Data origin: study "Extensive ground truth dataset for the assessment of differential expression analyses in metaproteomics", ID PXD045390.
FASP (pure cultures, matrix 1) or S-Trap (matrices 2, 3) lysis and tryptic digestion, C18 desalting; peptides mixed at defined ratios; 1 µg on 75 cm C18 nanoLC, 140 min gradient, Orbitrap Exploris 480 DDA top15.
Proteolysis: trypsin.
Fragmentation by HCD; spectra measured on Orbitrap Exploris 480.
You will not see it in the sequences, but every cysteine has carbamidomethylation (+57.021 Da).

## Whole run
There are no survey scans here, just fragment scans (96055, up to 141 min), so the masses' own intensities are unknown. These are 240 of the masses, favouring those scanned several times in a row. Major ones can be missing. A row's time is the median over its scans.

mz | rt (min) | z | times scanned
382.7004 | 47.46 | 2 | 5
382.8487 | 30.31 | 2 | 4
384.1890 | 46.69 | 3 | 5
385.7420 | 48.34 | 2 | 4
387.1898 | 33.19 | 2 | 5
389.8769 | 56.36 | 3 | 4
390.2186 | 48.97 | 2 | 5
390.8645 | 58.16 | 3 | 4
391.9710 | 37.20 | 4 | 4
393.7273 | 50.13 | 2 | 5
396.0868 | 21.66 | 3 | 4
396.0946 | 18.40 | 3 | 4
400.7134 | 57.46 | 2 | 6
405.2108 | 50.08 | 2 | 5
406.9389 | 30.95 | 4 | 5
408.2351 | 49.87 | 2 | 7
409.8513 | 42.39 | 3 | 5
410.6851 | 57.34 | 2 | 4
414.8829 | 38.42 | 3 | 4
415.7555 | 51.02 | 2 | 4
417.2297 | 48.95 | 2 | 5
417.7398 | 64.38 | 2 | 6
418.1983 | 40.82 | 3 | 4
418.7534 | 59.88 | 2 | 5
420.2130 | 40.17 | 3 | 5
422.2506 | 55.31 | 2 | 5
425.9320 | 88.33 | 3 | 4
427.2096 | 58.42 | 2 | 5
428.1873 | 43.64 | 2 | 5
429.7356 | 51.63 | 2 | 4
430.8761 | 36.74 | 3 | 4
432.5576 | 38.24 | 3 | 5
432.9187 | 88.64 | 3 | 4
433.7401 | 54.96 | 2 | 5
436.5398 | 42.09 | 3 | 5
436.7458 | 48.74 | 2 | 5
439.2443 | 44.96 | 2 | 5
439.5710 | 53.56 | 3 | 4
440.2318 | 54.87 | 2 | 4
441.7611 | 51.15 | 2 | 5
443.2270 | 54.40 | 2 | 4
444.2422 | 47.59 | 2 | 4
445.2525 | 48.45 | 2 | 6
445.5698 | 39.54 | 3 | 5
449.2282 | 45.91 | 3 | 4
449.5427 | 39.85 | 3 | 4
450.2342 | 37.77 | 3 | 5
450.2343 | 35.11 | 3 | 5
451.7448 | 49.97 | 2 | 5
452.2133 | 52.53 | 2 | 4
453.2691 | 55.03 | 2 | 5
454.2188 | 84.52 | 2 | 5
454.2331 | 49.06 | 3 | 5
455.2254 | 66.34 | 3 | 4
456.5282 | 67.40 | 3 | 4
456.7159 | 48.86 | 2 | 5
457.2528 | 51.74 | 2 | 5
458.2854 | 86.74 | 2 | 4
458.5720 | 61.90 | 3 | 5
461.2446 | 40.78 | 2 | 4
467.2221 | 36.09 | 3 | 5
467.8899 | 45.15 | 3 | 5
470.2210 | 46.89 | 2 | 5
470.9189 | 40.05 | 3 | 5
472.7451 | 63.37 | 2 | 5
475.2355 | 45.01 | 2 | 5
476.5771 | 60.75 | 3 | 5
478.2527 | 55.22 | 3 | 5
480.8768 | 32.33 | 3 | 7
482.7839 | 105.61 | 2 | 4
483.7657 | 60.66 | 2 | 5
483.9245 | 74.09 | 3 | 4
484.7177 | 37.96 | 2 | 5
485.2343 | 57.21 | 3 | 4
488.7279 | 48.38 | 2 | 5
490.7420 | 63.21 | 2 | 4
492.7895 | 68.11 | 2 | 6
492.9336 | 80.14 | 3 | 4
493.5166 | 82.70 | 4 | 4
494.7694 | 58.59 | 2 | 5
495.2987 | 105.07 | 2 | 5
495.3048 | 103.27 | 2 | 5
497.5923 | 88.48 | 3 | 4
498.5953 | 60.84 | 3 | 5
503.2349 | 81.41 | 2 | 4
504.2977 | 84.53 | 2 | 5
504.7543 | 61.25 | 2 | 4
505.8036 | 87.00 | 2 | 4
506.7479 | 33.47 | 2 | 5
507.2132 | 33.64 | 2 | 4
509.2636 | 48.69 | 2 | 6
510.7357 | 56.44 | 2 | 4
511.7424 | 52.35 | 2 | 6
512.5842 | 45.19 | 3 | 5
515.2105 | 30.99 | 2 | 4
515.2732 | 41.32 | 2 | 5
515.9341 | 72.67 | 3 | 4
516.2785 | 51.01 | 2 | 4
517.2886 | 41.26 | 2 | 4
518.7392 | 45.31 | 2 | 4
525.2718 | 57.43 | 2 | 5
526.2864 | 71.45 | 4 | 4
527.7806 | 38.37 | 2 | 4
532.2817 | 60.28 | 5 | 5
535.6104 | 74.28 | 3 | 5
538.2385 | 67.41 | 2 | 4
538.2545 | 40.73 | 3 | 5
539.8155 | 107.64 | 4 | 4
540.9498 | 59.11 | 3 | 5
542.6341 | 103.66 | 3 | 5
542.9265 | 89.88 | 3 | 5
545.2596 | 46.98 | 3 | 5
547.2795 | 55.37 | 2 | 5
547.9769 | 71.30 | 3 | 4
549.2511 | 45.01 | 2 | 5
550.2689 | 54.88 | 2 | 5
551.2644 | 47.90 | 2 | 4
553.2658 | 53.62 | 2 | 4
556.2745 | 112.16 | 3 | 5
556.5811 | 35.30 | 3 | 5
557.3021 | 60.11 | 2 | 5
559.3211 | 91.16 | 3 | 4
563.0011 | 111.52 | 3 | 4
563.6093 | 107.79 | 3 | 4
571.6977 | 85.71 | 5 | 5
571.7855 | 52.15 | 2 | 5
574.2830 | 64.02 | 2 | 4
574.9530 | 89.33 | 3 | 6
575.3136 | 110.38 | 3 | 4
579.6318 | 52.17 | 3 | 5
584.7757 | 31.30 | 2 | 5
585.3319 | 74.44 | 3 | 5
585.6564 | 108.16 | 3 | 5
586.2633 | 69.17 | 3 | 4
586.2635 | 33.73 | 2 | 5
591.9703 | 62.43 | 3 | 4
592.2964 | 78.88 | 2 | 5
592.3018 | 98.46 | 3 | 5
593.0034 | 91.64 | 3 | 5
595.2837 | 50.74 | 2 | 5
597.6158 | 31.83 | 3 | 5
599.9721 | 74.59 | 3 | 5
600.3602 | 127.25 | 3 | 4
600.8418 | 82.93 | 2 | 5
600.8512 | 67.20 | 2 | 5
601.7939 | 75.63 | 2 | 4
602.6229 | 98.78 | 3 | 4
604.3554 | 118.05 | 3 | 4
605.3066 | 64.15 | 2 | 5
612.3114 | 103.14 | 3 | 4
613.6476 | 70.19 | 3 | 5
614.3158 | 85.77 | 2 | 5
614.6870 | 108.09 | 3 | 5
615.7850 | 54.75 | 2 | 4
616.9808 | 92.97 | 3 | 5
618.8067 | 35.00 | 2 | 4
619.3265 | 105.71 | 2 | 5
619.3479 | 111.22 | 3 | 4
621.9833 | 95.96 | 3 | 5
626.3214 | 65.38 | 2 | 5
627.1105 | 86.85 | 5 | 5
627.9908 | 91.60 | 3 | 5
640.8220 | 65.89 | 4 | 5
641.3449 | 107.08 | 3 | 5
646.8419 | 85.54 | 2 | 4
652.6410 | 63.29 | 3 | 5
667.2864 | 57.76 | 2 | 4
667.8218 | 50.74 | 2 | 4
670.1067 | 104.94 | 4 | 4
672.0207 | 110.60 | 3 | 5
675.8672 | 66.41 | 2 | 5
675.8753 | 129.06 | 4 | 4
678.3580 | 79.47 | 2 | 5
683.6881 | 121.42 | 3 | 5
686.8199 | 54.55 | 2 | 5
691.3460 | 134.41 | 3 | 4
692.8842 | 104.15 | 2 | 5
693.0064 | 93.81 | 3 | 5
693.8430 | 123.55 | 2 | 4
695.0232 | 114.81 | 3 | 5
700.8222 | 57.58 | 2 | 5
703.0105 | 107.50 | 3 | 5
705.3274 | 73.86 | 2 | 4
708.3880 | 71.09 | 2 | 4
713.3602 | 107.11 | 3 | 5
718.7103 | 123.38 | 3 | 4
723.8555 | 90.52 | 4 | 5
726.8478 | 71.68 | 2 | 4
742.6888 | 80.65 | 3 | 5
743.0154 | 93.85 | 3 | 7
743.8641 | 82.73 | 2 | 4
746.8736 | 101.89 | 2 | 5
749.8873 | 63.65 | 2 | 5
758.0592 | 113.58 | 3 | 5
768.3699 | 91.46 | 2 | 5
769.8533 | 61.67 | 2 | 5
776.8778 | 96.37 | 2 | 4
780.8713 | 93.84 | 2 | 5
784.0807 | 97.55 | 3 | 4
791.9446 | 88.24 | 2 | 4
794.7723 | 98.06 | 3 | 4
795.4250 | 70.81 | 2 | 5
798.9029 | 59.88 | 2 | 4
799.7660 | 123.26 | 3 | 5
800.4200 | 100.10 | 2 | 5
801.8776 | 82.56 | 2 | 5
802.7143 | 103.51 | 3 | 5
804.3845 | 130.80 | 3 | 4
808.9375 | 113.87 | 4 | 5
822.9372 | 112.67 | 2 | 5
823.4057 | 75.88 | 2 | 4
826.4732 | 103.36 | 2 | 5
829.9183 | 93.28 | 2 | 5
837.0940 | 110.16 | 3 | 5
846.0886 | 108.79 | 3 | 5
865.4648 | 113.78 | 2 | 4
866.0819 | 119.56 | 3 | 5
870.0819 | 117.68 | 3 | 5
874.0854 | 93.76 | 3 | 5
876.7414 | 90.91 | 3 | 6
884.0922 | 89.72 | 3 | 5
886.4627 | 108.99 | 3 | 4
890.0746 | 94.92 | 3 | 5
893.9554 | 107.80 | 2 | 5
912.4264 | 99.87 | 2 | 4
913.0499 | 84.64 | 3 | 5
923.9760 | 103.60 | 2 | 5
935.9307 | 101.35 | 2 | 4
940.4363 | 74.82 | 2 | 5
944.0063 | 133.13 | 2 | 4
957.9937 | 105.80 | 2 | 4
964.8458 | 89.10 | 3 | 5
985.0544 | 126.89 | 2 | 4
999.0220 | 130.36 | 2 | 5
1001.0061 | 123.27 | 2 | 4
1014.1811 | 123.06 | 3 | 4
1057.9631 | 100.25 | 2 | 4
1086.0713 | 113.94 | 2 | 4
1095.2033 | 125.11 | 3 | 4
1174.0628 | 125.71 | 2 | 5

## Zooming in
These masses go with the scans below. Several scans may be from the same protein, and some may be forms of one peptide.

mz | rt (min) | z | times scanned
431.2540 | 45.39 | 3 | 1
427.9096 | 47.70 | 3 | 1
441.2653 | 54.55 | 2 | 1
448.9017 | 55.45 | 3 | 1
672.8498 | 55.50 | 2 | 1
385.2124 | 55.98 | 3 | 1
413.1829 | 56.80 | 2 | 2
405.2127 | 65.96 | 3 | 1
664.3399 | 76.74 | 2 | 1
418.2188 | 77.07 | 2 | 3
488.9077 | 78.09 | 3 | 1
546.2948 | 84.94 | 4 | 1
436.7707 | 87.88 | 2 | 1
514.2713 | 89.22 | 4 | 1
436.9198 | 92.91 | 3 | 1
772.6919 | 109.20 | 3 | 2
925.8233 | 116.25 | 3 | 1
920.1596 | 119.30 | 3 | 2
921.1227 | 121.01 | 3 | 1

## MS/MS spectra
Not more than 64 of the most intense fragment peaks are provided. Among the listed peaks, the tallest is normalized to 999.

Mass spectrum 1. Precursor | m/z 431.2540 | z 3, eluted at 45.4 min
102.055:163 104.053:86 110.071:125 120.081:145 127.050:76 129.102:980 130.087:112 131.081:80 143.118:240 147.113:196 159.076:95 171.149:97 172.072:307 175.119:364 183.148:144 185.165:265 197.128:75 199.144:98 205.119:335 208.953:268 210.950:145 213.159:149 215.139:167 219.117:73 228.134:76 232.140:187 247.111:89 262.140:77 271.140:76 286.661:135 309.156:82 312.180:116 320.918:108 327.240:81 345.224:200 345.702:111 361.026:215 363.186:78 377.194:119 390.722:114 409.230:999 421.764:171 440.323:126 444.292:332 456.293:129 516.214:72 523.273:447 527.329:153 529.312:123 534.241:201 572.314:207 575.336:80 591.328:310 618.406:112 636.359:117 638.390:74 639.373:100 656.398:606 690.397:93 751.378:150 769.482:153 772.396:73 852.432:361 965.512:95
Candidates, best first: {"KVVITDINPHR": "99%"}
Protein: L-threonine 3-dehydrogenase (tdh, Q1MDT5, Rhizobium johnstonii)
Annotation: y1 = 175.119 | y2 = 312.180 | y3 = 409.230 | y3++ = 205.119 | y4 = 523.273 | y4++ = 262.140 | y5 = 636.359 | y6 = 751.378 | y7 = 852.432 | y8 = 965.512 | b3 = 327.240 | b4 = 440.323 | b6 = 656.398 | b7 = 769.482 | b6-H2O = 638.390 | b6-NH3 = 639.373 | immonium H = 110.071
Probable co-eluting peptide: GNVM[Oxidation]VIGR, 2+, precursor 431.23. Ions: b2 = 172.072 | y2 = 232.140 | b3 = 271.140 | y3 = 345.224 | y4 = 444.292 | y5 = 591.328 | y6 = 690.397

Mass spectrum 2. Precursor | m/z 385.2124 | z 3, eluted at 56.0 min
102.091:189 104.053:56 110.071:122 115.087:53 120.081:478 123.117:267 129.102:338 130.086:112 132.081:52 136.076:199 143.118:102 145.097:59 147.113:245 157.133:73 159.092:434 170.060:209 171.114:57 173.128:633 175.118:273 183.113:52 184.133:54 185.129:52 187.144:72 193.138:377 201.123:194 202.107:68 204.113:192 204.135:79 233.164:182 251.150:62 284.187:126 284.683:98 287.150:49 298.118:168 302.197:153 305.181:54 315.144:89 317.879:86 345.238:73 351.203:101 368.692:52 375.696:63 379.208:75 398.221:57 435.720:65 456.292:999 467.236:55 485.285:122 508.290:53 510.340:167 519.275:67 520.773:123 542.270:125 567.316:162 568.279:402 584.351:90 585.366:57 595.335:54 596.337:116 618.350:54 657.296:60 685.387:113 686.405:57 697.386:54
Candidates, best first: {"LGIDHVVDASK": "90%"}
Protein: L-threonine 3-dehydrogenase (tdh, Q1MDT5, Rhizobium johnstonii)
Annotation: y1 = 147.113 | y3 = 305.181 | y5 = 519.275 | y6 = 618.350 | y8++ = 435.720 | y10++ = 520.773 | b2 = 171.114 | y1-H2O = 129.102 | y1-NH3 = 130.086 | a2 = 143.118 | precursor-H2O+++ = 379.208 | immonium H = 110.071

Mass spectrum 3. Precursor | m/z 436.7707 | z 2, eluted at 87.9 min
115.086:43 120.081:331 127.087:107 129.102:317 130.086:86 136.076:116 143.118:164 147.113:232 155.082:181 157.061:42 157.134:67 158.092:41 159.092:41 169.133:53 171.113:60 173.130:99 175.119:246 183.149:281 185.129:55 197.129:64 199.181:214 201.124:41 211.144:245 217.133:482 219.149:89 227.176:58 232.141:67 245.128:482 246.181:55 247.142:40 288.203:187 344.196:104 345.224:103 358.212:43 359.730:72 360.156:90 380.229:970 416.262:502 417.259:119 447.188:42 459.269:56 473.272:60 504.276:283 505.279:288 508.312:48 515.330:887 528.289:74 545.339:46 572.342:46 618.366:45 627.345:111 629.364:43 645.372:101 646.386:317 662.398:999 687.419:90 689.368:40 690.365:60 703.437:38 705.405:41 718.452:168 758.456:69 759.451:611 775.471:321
Candidates, best first: {"IPFVALGR": "98%"}
Protein: HTH transcriptional regulator (pRL110030, Q1M707, Rhizobium johnstonii)
Annotation: y1 = 175.119 | y2 = 232.141 | y3 = 345.224 | y4 = 416.262 | y5 = 515.330 | y6 = 662.398 | y7 = 759.451 | y7++ = 380.229 | b2 = 211.144 | b3 = 358.212 | y1-NH3 = 158.092 | y6-NH3 = 645.372 | a2 = 183.149 | int VA-CO = 143.118 | int AL-CO = 157.134 | int VA = 171.113 | int AL = 185.129 | int PF-CO = 217.133 | int FV-CO = 219.149 | int PF = 245.128 | int FV = 247.142 | int PFV = 344.196 | immonium F = 120.081

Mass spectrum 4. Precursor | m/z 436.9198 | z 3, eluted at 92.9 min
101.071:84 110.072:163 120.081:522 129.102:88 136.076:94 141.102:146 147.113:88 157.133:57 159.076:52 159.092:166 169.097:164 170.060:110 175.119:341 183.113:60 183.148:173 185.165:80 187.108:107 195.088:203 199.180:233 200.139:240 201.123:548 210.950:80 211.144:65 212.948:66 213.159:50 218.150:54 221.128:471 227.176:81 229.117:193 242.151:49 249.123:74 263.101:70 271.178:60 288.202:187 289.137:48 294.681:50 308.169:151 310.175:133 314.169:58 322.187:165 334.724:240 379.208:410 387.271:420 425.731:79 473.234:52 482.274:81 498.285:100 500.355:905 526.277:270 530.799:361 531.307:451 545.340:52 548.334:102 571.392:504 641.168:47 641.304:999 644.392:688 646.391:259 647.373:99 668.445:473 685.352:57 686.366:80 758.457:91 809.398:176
Candidates, best first: {"HGIAFDPALVIR": "99%"}
Protein: HTH transcriptional regulator (pRL110030, Q1M707, Rhizobium johnstonii)
Annotation: y1 = 175.119 | y2 = 288.202 | y3 = 387.271 | y4 = 500.355 | y5 = 571.392 | y6 = 668.445 | y6++ = 334.724 | b2 = 195.088 | b3 = 308.169 | b4 = 379.208 | b5 = 526.277 | b6 = 641.304 | b8 = 809.398 | y2-NH3 = 271.178 | a5 = 498.285 | int PA-CO = 141.102 | int PA = 169.097 | int LV-CO = 185.165 | int LV = 213.159 | int GIA = 242.151 | int FD = 263.101 | immonium H = 110.072 | immonium F = 120.081

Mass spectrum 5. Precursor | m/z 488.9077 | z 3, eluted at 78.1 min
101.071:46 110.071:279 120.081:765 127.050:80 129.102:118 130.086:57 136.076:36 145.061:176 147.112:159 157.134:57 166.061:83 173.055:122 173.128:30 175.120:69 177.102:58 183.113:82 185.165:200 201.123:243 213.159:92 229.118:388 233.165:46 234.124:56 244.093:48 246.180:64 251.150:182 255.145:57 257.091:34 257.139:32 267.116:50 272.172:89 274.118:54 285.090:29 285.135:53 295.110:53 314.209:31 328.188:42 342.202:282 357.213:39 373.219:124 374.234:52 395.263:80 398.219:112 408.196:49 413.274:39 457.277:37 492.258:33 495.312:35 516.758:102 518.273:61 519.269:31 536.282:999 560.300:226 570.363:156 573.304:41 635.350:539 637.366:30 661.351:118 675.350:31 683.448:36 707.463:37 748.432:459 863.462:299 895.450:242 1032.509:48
Candidates, best first: {"DGFIHFSTADQVK": "99%"}
Protein: DUF952 domain-containing protein (RL0571, Q1MLT9, Rhizobium johnstonii)
Annotation: y1 = 147.112 | y2 = 246.180 | y3 = 374.234 | y5 = 560.300 | y6 = 661.351 | y8 = 895.450 | y9 = 1032.509 | y9++ = 516.758 | y10++ = 573.304 | y12++ = 675.350 | b2 = 173.055 | y1-H2O = 129.102 | y1-NH3 = 130.086 | y3-NH3 = 357.213 | a2 = 145.061 | int FIH = 398.219 | immonium Q = 101.071 | immonium H = 110.071 | immonium F = 120.081

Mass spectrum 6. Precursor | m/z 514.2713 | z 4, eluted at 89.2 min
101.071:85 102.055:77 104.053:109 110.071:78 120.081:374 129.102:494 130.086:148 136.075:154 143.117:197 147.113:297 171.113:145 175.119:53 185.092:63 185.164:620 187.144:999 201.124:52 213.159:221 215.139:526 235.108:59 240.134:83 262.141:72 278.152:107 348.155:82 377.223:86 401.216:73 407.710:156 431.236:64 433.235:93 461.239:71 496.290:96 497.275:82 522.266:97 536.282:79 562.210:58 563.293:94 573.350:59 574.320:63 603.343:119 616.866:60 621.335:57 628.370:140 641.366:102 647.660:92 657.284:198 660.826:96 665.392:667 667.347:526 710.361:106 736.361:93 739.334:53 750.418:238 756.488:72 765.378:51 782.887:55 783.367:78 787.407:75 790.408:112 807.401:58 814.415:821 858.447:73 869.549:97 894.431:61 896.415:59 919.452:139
Candidates, best first: {"LGIDHVVDASKENLADVMK": "99%"}
Protein: L-threonine 3-dehydrogenase (tdh, Q1MDT5, Rhizobium johnstonii)
Annotation: y1 = 147.113 | y2 = 278.152 | y3 = 377.223 | y5 = 563.293 | y7 = 790.408 | y8 = 919.452 | y12++ = 660.826 | y13++ = 710.361 | y18+++ = 647.660 | b2 = 171.113 | b5 = 536.282 | y1-H2O = 129.102 | y1-NH3 = 130.086 | a2 = 143.117 | immonium E = 102.055 | immonium M = 104.053 | immonium H = 110.071

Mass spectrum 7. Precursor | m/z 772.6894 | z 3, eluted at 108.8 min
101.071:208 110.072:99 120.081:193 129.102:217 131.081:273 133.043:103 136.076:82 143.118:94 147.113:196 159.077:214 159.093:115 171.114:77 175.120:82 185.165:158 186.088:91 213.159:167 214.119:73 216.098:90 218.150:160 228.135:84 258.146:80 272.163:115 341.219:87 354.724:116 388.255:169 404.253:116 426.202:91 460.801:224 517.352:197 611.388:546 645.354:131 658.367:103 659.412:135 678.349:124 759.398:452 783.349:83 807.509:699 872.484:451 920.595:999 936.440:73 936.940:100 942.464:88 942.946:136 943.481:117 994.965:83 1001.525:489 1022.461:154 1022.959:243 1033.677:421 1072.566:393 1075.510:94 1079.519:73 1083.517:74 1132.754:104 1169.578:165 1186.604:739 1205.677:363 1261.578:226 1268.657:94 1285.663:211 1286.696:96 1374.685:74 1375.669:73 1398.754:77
Candidates, best first: unidentified

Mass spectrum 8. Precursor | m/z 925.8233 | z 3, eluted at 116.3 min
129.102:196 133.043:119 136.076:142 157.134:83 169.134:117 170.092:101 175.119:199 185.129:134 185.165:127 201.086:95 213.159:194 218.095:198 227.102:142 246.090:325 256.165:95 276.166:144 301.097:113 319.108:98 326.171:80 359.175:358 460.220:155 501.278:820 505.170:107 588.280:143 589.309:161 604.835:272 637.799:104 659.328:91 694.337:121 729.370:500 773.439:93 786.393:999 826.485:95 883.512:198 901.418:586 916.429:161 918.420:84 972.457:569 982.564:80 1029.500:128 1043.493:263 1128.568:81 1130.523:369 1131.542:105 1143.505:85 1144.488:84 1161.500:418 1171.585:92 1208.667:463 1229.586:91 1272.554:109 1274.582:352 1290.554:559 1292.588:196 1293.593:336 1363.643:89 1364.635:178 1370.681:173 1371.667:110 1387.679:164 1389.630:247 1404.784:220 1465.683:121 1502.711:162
Candidates, best first: {"AKPEVGLWM[Oxidation]ENVPVPEVGPNDVLIR picked at isotope +1": "70%", "SKPEVGLWMENVPVPEVGPNDVLIR picked at isotope +1": "15%"}
Protein: L-threonine 3-dehydrogenase (tdh, Q1MDT5, Rhizobium johnstonii), if the peptide is right
Annotation, assuming the first: y1 = 175.119 | y7 = 826.485 | y9 = 982.564 | y11 = 1208.667 | y11++ = 604.835 | y13 = 1404.784 | b12 = 1370.681

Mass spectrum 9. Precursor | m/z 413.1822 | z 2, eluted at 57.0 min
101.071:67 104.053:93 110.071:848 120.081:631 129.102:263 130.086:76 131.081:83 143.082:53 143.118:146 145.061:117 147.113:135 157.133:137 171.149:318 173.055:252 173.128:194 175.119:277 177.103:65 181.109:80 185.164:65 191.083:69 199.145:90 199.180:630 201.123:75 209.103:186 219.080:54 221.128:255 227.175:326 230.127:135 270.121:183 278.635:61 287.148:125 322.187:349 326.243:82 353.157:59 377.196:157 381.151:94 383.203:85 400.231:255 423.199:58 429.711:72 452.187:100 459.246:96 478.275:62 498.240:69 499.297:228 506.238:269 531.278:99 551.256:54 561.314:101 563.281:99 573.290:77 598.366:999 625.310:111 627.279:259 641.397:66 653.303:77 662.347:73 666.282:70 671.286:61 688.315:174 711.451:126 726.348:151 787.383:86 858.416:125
Candidates, best first: {"DGFEAMR": "95%"}
Protein: L-threonine 3-dehydrogenase (tdh, Q1MDT5, Rhizobium johnstonii)
Annotation: y1 = 175.119 | y3 = 377.196 | y4 = 506.238 | y5 = 653.303 | b2 = 173.055 | a2 = 145.061 | immonium M = 104.053 | immonium F = 120.081

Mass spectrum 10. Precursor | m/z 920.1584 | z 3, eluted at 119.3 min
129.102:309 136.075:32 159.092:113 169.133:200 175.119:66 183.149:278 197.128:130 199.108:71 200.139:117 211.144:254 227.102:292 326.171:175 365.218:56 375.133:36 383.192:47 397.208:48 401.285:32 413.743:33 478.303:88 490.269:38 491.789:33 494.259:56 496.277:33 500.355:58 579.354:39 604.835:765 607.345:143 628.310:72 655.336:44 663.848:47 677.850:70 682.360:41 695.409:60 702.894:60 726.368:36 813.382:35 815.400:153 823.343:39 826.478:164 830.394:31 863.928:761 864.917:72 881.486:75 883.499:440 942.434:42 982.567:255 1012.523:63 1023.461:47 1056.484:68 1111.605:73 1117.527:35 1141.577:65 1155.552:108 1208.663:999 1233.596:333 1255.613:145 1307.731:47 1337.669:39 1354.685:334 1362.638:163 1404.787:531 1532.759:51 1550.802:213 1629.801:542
Candidates, best first: {"AKPEVGLWMENVPVPEVGPNDVLIR": "99%"}
Protein: L-threonine 3-dehydrogenase (tdh, Q1MDT5, Rhizobium johnstonii)
Annotation: y1 = 175.119 | y3 = 401.285 | y4 = 500.355 | y6++ = 365.218 | y7 = 826.478 | y7++ = 413.743 | y8 = 883.499 | y9 = 982.567 | y9++ = 491.789 | y10 = 1111.605 | y11 = 1208.663 | y11++ = 604.835 | y12 = 1307.731 | y13 = 1404.787 | y13++ = 702.894 | b2 = 200.139 | b7 = 695.409 | b8 = 881.486 | b9 = 1012.523 | b10 = 1141.577 | b11 = 1255.613 | b11++ = 628.310 | b12 = 1354.685 | b12++ = 677.850 | b13++ = 726.368 | b14 = 1550.802 | b12-NH3 = 1337.669 | int VP-CO = 169.133 | int VP = 197.128 | int PE-CO = 199.108 | int PE = 227.102 | int PEV = 326.171 | int MEN = 375.133 | int PEVG = 383.192 | int PEVGL = 496.277 | int PEVGLW = 682.360 | immonium W = 159.092
Probable co-eluting peptide: LPPGIEPISIMEEMQR, 2+, precursor 920.47. Ions: b2 = 211.144 | b5 = 478.303 | b6 = 607.345 | y6 = 823.343 | y8 = 1023.461 | y10 = 1233.596 | y11 = 1362.638 | y14 = 1629.801

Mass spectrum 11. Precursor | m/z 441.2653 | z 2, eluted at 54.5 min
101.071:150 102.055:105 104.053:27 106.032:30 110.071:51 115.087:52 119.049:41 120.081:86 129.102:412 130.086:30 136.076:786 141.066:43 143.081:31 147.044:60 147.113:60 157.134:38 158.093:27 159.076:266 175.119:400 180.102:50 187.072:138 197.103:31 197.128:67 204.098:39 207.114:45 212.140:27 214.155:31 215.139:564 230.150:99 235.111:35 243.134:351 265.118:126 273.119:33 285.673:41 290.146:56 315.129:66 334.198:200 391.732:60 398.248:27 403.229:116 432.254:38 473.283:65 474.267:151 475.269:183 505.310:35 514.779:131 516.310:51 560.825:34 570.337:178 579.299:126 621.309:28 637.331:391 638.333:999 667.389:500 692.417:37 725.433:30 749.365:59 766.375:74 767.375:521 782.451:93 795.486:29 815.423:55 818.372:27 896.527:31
Candidates, best first: {"TLPPGALGR": "95%"}
Protein: ABC transporter domain-containing protein (TthHB5018_c25510, A0A7R7THK2, Thermus thermophilus)
Annotation: y1 = 175.119 | y5 = 473.283 | y6 = 570.337 | y6++ = 285.673 | y7 = 667.389 | y7++ = 334.198 | b2 = 215.139 | y1-NH3 = 158.093 | y4-H2O = 398.248 | b2-H2O = 197.128 | precursor-H2O++ = 432.254

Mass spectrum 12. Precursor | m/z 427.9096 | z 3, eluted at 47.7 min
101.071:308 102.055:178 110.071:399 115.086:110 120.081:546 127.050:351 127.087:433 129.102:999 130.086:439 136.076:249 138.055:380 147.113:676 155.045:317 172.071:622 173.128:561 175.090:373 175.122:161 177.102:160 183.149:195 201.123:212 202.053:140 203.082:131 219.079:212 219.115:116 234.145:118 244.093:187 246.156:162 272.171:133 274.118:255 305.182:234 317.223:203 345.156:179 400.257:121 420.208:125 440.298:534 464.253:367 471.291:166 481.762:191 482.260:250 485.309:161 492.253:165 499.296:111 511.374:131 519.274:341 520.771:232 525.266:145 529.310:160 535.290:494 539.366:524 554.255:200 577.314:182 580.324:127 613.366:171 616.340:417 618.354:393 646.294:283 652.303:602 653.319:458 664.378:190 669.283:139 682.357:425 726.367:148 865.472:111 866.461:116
Relative to scan 2, the neutral mass is about 128.09 Da heavier. Shared peaks include that scan's y1, y3, y5 and y10++.
Candidates, best first: {"KLGIDHVVDASK": "99%"}
Protein: L-threonine 3-dehydrogenase (tdh, Q1MDT5, Rhizobium johnstonii)
Annotation: y1 = 147.113 | y2 = 234.145 | y3 = 305.182 | y4 = 420.208 | y5 = 519.274 | y10++ = 520.771 | y11++ = 577.314 | b6 = 664.378 | y1-H2O = 129.102 | y1-NH3 = 130.086 | immonium H = 110.071

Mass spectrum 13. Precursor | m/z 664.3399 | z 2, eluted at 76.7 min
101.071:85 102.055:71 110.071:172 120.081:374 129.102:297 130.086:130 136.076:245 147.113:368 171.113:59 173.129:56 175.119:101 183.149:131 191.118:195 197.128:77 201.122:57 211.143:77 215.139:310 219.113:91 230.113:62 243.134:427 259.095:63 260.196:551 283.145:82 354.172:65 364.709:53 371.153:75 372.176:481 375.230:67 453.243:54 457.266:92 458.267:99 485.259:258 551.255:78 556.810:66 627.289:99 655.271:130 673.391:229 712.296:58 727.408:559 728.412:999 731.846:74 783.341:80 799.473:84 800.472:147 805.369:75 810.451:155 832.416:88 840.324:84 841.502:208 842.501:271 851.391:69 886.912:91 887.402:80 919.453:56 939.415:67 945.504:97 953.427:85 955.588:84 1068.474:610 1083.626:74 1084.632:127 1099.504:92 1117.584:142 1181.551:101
Candidates, best first: {"[Gln->pyro-Glu]-QTGTFHGAGIDLK": "90%"}
Protein: DUF952 domain-containing protein (RL0571, Q1MLT9, Rhizobium johnstonii)
Annotation: y1 = 147.113 | y2 = 260.196 | y3 = 375.230 | y7 = 673.391 | y8 = 810.451 | b4 = 371.153 | b6 = 655.271 | b7 = 712.296 | b8 = 783.341 | b11 = 1068.474 | b12 = 1181.551 | y1-H2O = 129.102 | y1-NH3 = 130.086 | a6 = 627.289 | immonium Q = 101.071 | immonium H = 110.071 | immonium F = 120.081

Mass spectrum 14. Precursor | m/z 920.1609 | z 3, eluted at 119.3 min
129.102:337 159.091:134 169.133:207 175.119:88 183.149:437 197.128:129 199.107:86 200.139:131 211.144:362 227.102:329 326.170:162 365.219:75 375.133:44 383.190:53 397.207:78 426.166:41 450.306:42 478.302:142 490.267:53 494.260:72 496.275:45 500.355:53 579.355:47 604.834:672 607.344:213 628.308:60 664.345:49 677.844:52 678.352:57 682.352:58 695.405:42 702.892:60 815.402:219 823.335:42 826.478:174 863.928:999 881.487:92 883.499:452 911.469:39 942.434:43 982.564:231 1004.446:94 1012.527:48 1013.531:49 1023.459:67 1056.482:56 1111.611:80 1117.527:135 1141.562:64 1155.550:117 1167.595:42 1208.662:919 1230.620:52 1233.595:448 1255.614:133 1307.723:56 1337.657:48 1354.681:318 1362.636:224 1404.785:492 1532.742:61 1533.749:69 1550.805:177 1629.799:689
The same precursor as scan 10 and at about the same time. Shared peaks include that scan's y8, y9, y10, y11, y11++, y12, y13 and y13++.
Candidates, best first: {"AKPEVGLWMENVPVPEVGPNDVLIR": "99%"}
Protein: L-threonine 3-dehydrogenase (tdh, Q1MDT5, Rhizobium johnstonii)
Annotation: y1 = 175.119 | y4 = 500.355 | y6++ = 365.219 | y7 = 826.478 | y8 = 883.499 | y9 = 982.564 | y10 = 1111.611 | y11 = 1208.662 | y11++ = 604.834 | y12 = 1307.723 | y13 = 1404.785 | y13++ = 702.892 | b2 = 200.139 | b7 = 695.405 | b8 = 881.487 | b9 = 1012.527 | b10 = 1141.562 | b11 = 1255.614 | b11++ = 628.308 | b12 = 1354.681 | b12++ = 677.844 | b14 = 1550.805 | b12-NH3 = 1337.657 | int VP-CO = 169.133 | int VP = 197.128 | int PE-CO = 199.107 | int PE = 227.102 | int PEV = 326.170 | int MEN = 375.133 | int PEVG = 383.190 | int PEVGL = 496.275 | int PEVGLW = 682.352 | immonium W = 159.091 | b9 iso1 = 1013.531
Probable co-eluting peptide: LPPGIEPISIMEEMQR, 2+, precursor 920.47. Ions: b2 = 211.144 | b5 = 478.302 | b6 = 607.344 | y8 = 1023.459 | y10 = 1233.595 | y11 = 1362.636 | y13 = 1532.742 | y14 = 1629.799

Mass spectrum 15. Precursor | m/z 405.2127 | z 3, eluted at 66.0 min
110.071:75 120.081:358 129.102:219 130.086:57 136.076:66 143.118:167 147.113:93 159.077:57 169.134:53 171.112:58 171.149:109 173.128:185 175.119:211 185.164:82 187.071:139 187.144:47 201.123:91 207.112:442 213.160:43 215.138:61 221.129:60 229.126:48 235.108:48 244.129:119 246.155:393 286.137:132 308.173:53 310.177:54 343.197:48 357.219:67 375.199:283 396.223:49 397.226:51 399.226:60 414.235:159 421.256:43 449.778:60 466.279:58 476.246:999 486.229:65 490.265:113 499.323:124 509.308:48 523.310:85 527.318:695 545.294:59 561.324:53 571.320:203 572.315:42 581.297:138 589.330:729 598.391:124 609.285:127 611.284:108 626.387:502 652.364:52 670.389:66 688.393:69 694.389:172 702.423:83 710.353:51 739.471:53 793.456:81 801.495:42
Candidates, best first: {"SFGEVLDKYR": "99%"}
Protein: Sugar acetyl transferase (RL2585, Q1MG50, Rhizobium johnstonii)
Annotation: y1 = 175.119 | y3 = 466.279 | y5 = 694.389 | y6 = 793.456 | y7+++ = 308.173 | y8++ = 490.265 | b2 = 235.108 | a2 = 207.112 | immonium F = 120.081 | immonium Y = 136.076
Probable co-eluting peptide: KDLGIVLTEAR, 3+, precursor 405.58. Ions: b2 = 244.129 | y2 = 246.155 | y3 = 375.199 | b4 = 414.235 | y4 = 476.246 | b5 = 527.318 | y5 = 589.330 | b6 = 626.387 | b7 = 739.471

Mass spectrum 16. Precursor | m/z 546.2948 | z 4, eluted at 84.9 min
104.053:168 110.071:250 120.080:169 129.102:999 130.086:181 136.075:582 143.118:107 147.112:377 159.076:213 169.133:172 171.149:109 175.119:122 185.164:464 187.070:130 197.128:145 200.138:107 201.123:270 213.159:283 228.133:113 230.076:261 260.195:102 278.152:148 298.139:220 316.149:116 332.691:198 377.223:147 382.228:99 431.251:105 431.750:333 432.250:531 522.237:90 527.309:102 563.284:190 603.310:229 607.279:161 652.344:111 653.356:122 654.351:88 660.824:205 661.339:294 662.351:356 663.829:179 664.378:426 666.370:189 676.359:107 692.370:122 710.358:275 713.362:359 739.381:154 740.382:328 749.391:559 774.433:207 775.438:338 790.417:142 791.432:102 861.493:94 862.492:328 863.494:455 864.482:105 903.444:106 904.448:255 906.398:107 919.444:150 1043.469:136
Compared with scan 6, this peptide measures about 128.09 Da heavier. The peaks in common include scan 6's y1, y2, y3, y5, y7, y8, y12++ and y13++. Shifted by that mass: that scan's b5 to 664.378 (b6 here).
Candidates, best first: {"KLGIDHVVDASKENLADVMK": "99%"}
Protein: L-threonine 3-dehydrogenase (tdh, Q1MDT5, Rhizobium johnstonii)
Annotation: y1 = 147.112 | y2 = 278.152 | y3 = 377.223 | y5 = 563.284 | y6 = 676.359 | y7 = 790.417 | y8 = 919.444 | y11++ = 603.310 | y12++ = 660.824 | y13++ = 710.358 | b5 = 527.309 | b6 = 664.378 | b6++ = 332.691 | b7++ = 382.228 | y1-H2O = 129.102 | y1-NH3 = 130.086 | immonium M = 104.053 | immonium H = 110.071

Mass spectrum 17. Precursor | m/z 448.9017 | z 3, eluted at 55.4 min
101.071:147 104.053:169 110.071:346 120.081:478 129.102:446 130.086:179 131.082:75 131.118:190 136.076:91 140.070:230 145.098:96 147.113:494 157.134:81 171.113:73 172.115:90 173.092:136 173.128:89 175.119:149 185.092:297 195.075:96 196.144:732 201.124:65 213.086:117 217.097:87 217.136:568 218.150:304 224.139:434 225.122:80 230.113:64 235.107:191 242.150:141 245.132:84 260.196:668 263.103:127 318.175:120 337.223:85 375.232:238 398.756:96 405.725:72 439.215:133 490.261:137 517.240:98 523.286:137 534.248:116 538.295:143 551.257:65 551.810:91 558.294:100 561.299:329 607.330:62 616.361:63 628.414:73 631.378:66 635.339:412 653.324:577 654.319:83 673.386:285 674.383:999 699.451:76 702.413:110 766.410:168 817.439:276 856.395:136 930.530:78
Relative to scan 13, this peptide measures about 17.02 Da heavier. The peaks in common include that scan's y1, y2 and y7.
Candidates, best first: {"QTGTFHGAGIDLK": "99%"}
Protein: DUF952 domain-containing protein (RL0571, Q1MLT9, Rhizobium johnstonii)
Annotation: y1 = 147.113 | y2 = 260.196 | y6 = 616.361 | y7 = 673.386 | y8++ = 405.725 | y11++ = 558.294 | b2 = 230.113 | y1-H2O = 129.102 | y1-NH3 = 130.086 | b2-NH3 = 213.086 | b5-H2O = 517.240 | b11-H2O++ = 534.248 | a1 = 101.071 | int AGI = 242.150 | immonium H = 110.071 | immonium F = 120.081

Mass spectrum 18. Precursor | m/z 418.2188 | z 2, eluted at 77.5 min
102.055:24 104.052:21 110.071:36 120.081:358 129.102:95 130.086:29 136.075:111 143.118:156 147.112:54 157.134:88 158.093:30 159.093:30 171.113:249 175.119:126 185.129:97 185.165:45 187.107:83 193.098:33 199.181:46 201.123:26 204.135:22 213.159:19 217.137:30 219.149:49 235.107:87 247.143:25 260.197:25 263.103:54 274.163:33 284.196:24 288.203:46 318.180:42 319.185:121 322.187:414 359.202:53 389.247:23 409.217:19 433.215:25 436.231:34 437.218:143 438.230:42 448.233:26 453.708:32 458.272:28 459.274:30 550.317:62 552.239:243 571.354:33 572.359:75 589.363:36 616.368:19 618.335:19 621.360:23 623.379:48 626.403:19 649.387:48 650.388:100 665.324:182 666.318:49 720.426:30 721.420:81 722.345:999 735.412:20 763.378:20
Candidates, best first: {"IGIDDFR": "99%"}
Protein: L-threonine 3-dehydrogenase (tdh, Q1MDT5, Rhizobium johnstonii)
Annotation: y1 = 175.119 | y2 = 322.187 | y3 = 437.218 | y4 = 552.239 | y5 = 665.324 | y6 = 722.345 | b2 = 171.113 | b3 = 284.196 | y1-NH3 = 158.093 | a2 = 143.118 | precursor-H2O++ = 409.217 | int DF-CO = 235.107 | int DF = 263.103 | immonium F = 120.081

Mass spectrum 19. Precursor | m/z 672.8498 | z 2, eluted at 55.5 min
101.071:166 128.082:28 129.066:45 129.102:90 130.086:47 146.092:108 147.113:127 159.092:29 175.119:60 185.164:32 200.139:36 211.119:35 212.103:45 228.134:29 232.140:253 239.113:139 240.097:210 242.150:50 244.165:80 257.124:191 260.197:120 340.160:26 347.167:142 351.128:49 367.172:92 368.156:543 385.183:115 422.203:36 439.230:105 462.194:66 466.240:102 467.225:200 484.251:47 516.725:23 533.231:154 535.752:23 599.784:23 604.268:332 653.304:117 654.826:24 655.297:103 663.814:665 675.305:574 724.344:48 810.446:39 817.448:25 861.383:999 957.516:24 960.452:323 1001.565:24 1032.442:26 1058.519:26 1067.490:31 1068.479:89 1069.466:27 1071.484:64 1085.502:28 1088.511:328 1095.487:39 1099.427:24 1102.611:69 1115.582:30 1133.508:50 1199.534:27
Against scan 13, this peptide measures about 17.02 Da heavier. Recurring here: that scan's y1, y2 and y8. Shifted by that mass: scan 13's b11 to 1085.502.
Candidates, best first: {"QTGTFHGAGIDLK": "90%"}
Protein: DUF952 domain-containing protein (RL0571, Q1MLT9, Rhizobium johnstonii)
Annotation: y1 = 147.113 | y2 = 260.197 | y8 = 810.446 | y9 = 957.516 | y11 = 1115.582 | b11 = 1085.502 | y1-H2O = 129.102 | y1-NH3 = 130.086 | b2-H2O = 212.103 | b11-H2O = 1067.490 | b11-NH3 = 1068.479 | a1 = 101.071
Probable co-eluting peptide: QQQVWAAADDGR, 2+, precursor 672.82. Ions: y1 = 175.119 | y2 = 232.140 | b2 = 257.124 | y3 = 347.167 | b3 = 385.183 | y4 = 462.194 | b4 = 484.251 | y5 = 533.231 | y6 = 604.268 | y7 = 675.305 | y8 = 861.383 | y9 = 960.452 | y10 = 1088.511

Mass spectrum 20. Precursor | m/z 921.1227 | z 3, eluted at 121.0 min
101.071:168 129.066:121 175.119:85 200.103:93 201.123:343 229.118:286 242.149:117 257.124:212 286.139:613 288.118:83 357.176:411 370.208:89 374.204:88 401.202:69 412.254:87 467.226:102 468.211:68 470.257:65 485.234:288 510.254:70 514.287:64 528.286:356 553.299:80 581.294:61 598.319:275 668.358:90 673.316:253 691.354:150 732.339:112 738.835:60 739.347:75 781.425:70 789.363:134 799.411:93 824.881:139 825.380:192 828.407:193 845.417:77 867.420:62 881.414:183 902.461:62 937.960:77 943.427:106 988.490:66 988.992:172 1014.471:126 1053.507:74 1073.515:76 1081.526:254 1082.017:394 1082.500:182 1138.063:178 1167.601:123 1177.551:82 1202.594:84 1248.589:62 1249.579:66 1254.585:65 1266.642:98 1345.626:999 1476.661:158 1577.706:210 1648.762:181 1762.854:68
Candidates, best first: {"DLGAQLGETLLATMPAYADHYPQGAR picked at isotope +2": "99%"}
Protein: HTH transcriptional regulator (pRL110030, Q1M707, Rhizobium johnstonii)
Annotation: y1 = 175.119 | y5 = 528.286 | y6 = 691.354 | y7 = 828.407 | y8 = 943.427 | y9 = 1014.471 | y10 = 1177.551 | y11 = 1248.589 | y12 = 1345.626 | y12++ = 673.316 | y13 = 1476.661 | y13++ = 738.835 | y14 = 1577.706 | y14++ = 789.363 | y15 = 1648.762 | y15++ = 824.881 | y16++ = 881.414 | y17++ = 937.960 | y18++ = 988.490 | y20++ = 1081.526 | y21++ = 1138.063 | b2 = 229.118 | b3 = 286.139 | b4 = 357.176 | b5 = 485.234 | b6 = 598.319 | b5-H2O = 467.226 | b5-NH3 = 468.211 | b6-NH3 = 581.294 | b9-H2O = 867.420 | b13-NH3 = 1266.642 | a2 = 201.123 | int GA = 129.066 | int AQ = 200.103 | int QL = 242.149 | int GAQ = 257.124 | int GET = 288.118 | int LGAQ = 370.208 | int LGET = 401.202 | immonium Q = 101.071 | y15++ iso1 = 825.380 | y18++ iso1 = 988.992

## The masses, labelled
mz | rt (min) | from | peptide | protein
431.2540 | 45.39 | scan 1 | KVVITDINPHR | tdh
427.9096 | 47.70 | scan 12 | KLGIDHVVDASK | tdh
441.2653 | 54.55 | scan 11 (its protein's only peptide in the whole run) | TLPPGALGR | ABC transporter domain-containing protein (A0A7R7THK2) (rests on one peptide)
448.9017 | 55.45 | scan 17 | QTGTFHGAGIDLK | DUF952 domain-containing protein (Q1MLT9)
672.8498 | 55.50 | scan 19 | QTGTFHGAGIDLK | DUF952 domain-containing protein (Q1MLT9)
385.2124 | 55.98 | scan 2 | LGIDHVVDASK | tdh
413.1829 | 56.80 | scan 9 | DGFEAMR | tdh
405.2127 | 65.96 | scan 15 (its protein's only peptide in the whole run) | SFGEVLDKYR | Sugar acetyl transferase (Q1MG50) (rests on one peptide)
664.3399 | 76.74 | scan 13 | [Gln->pyro-Glu]-QTGTFHGAGIDLK | DUF952 domain-containing protein (Q1MLT9)
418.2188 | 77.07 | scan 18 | IGIDDFR | tdh
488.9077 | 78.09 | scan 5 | DGFIHFSTADQVK | DUF952 domain-containing protein (Q1MLT9)
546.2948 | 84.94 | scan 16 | KLGIDHVVDASKENLADVMK | tdh
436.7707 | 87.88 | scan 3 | IPFVALGR | HTH transcriptional regulator (Q1M707)
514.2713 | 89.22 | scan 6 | LGIDHVVDASKENLADVMK | tdh
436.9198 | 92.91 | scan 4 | HGIAFDPALVIR | HTH transcriptional regulator (Q1M707)
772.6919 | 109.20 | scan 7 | not assigned | -
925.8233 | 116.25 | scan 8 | AKPEVGLWM[Oxidation]ENVPVPEVGPNDVLIR picked at isotope +1 (uncertain) | tdh, if the peptide is right
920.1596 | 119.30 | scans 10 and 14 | AKPEVGLWMENVPVPEVGPNDVLIR | tdh
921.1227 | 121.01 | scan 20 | DLGAQLGETLLATMPAYADHYPQGAR picked at isotope +2 | HTH transcriptional regulator (Q1M707)

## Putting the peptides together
- Scans 1, 2, 6, 9, 10, 12, 14, 16 and 18: 8 peptides of L-threonine 3-dehydrogenase (tdh, Q1MDT5, Rhizobium johnstonii). These scans cover residues 11-35, 194-204, 210-229 and 320-333 of its 345 residues. Scan 8 may belong here too.
- Scans 3, 4 and 20: 3 peptides of HTH transcriptional regulator (pRL110030, Q1M707, Rhizobium johnstonii). These scans cover residues 145-152, 211-222 and 300-325 of its 349 residues.
- Scans 5, 13, 17 and 19: 2 peptides of DUF952 domain-containing protein (RL0571, Q1MLT9, Rhizobium johnstonii). These scans cover residues 43-68 of its 139 residues.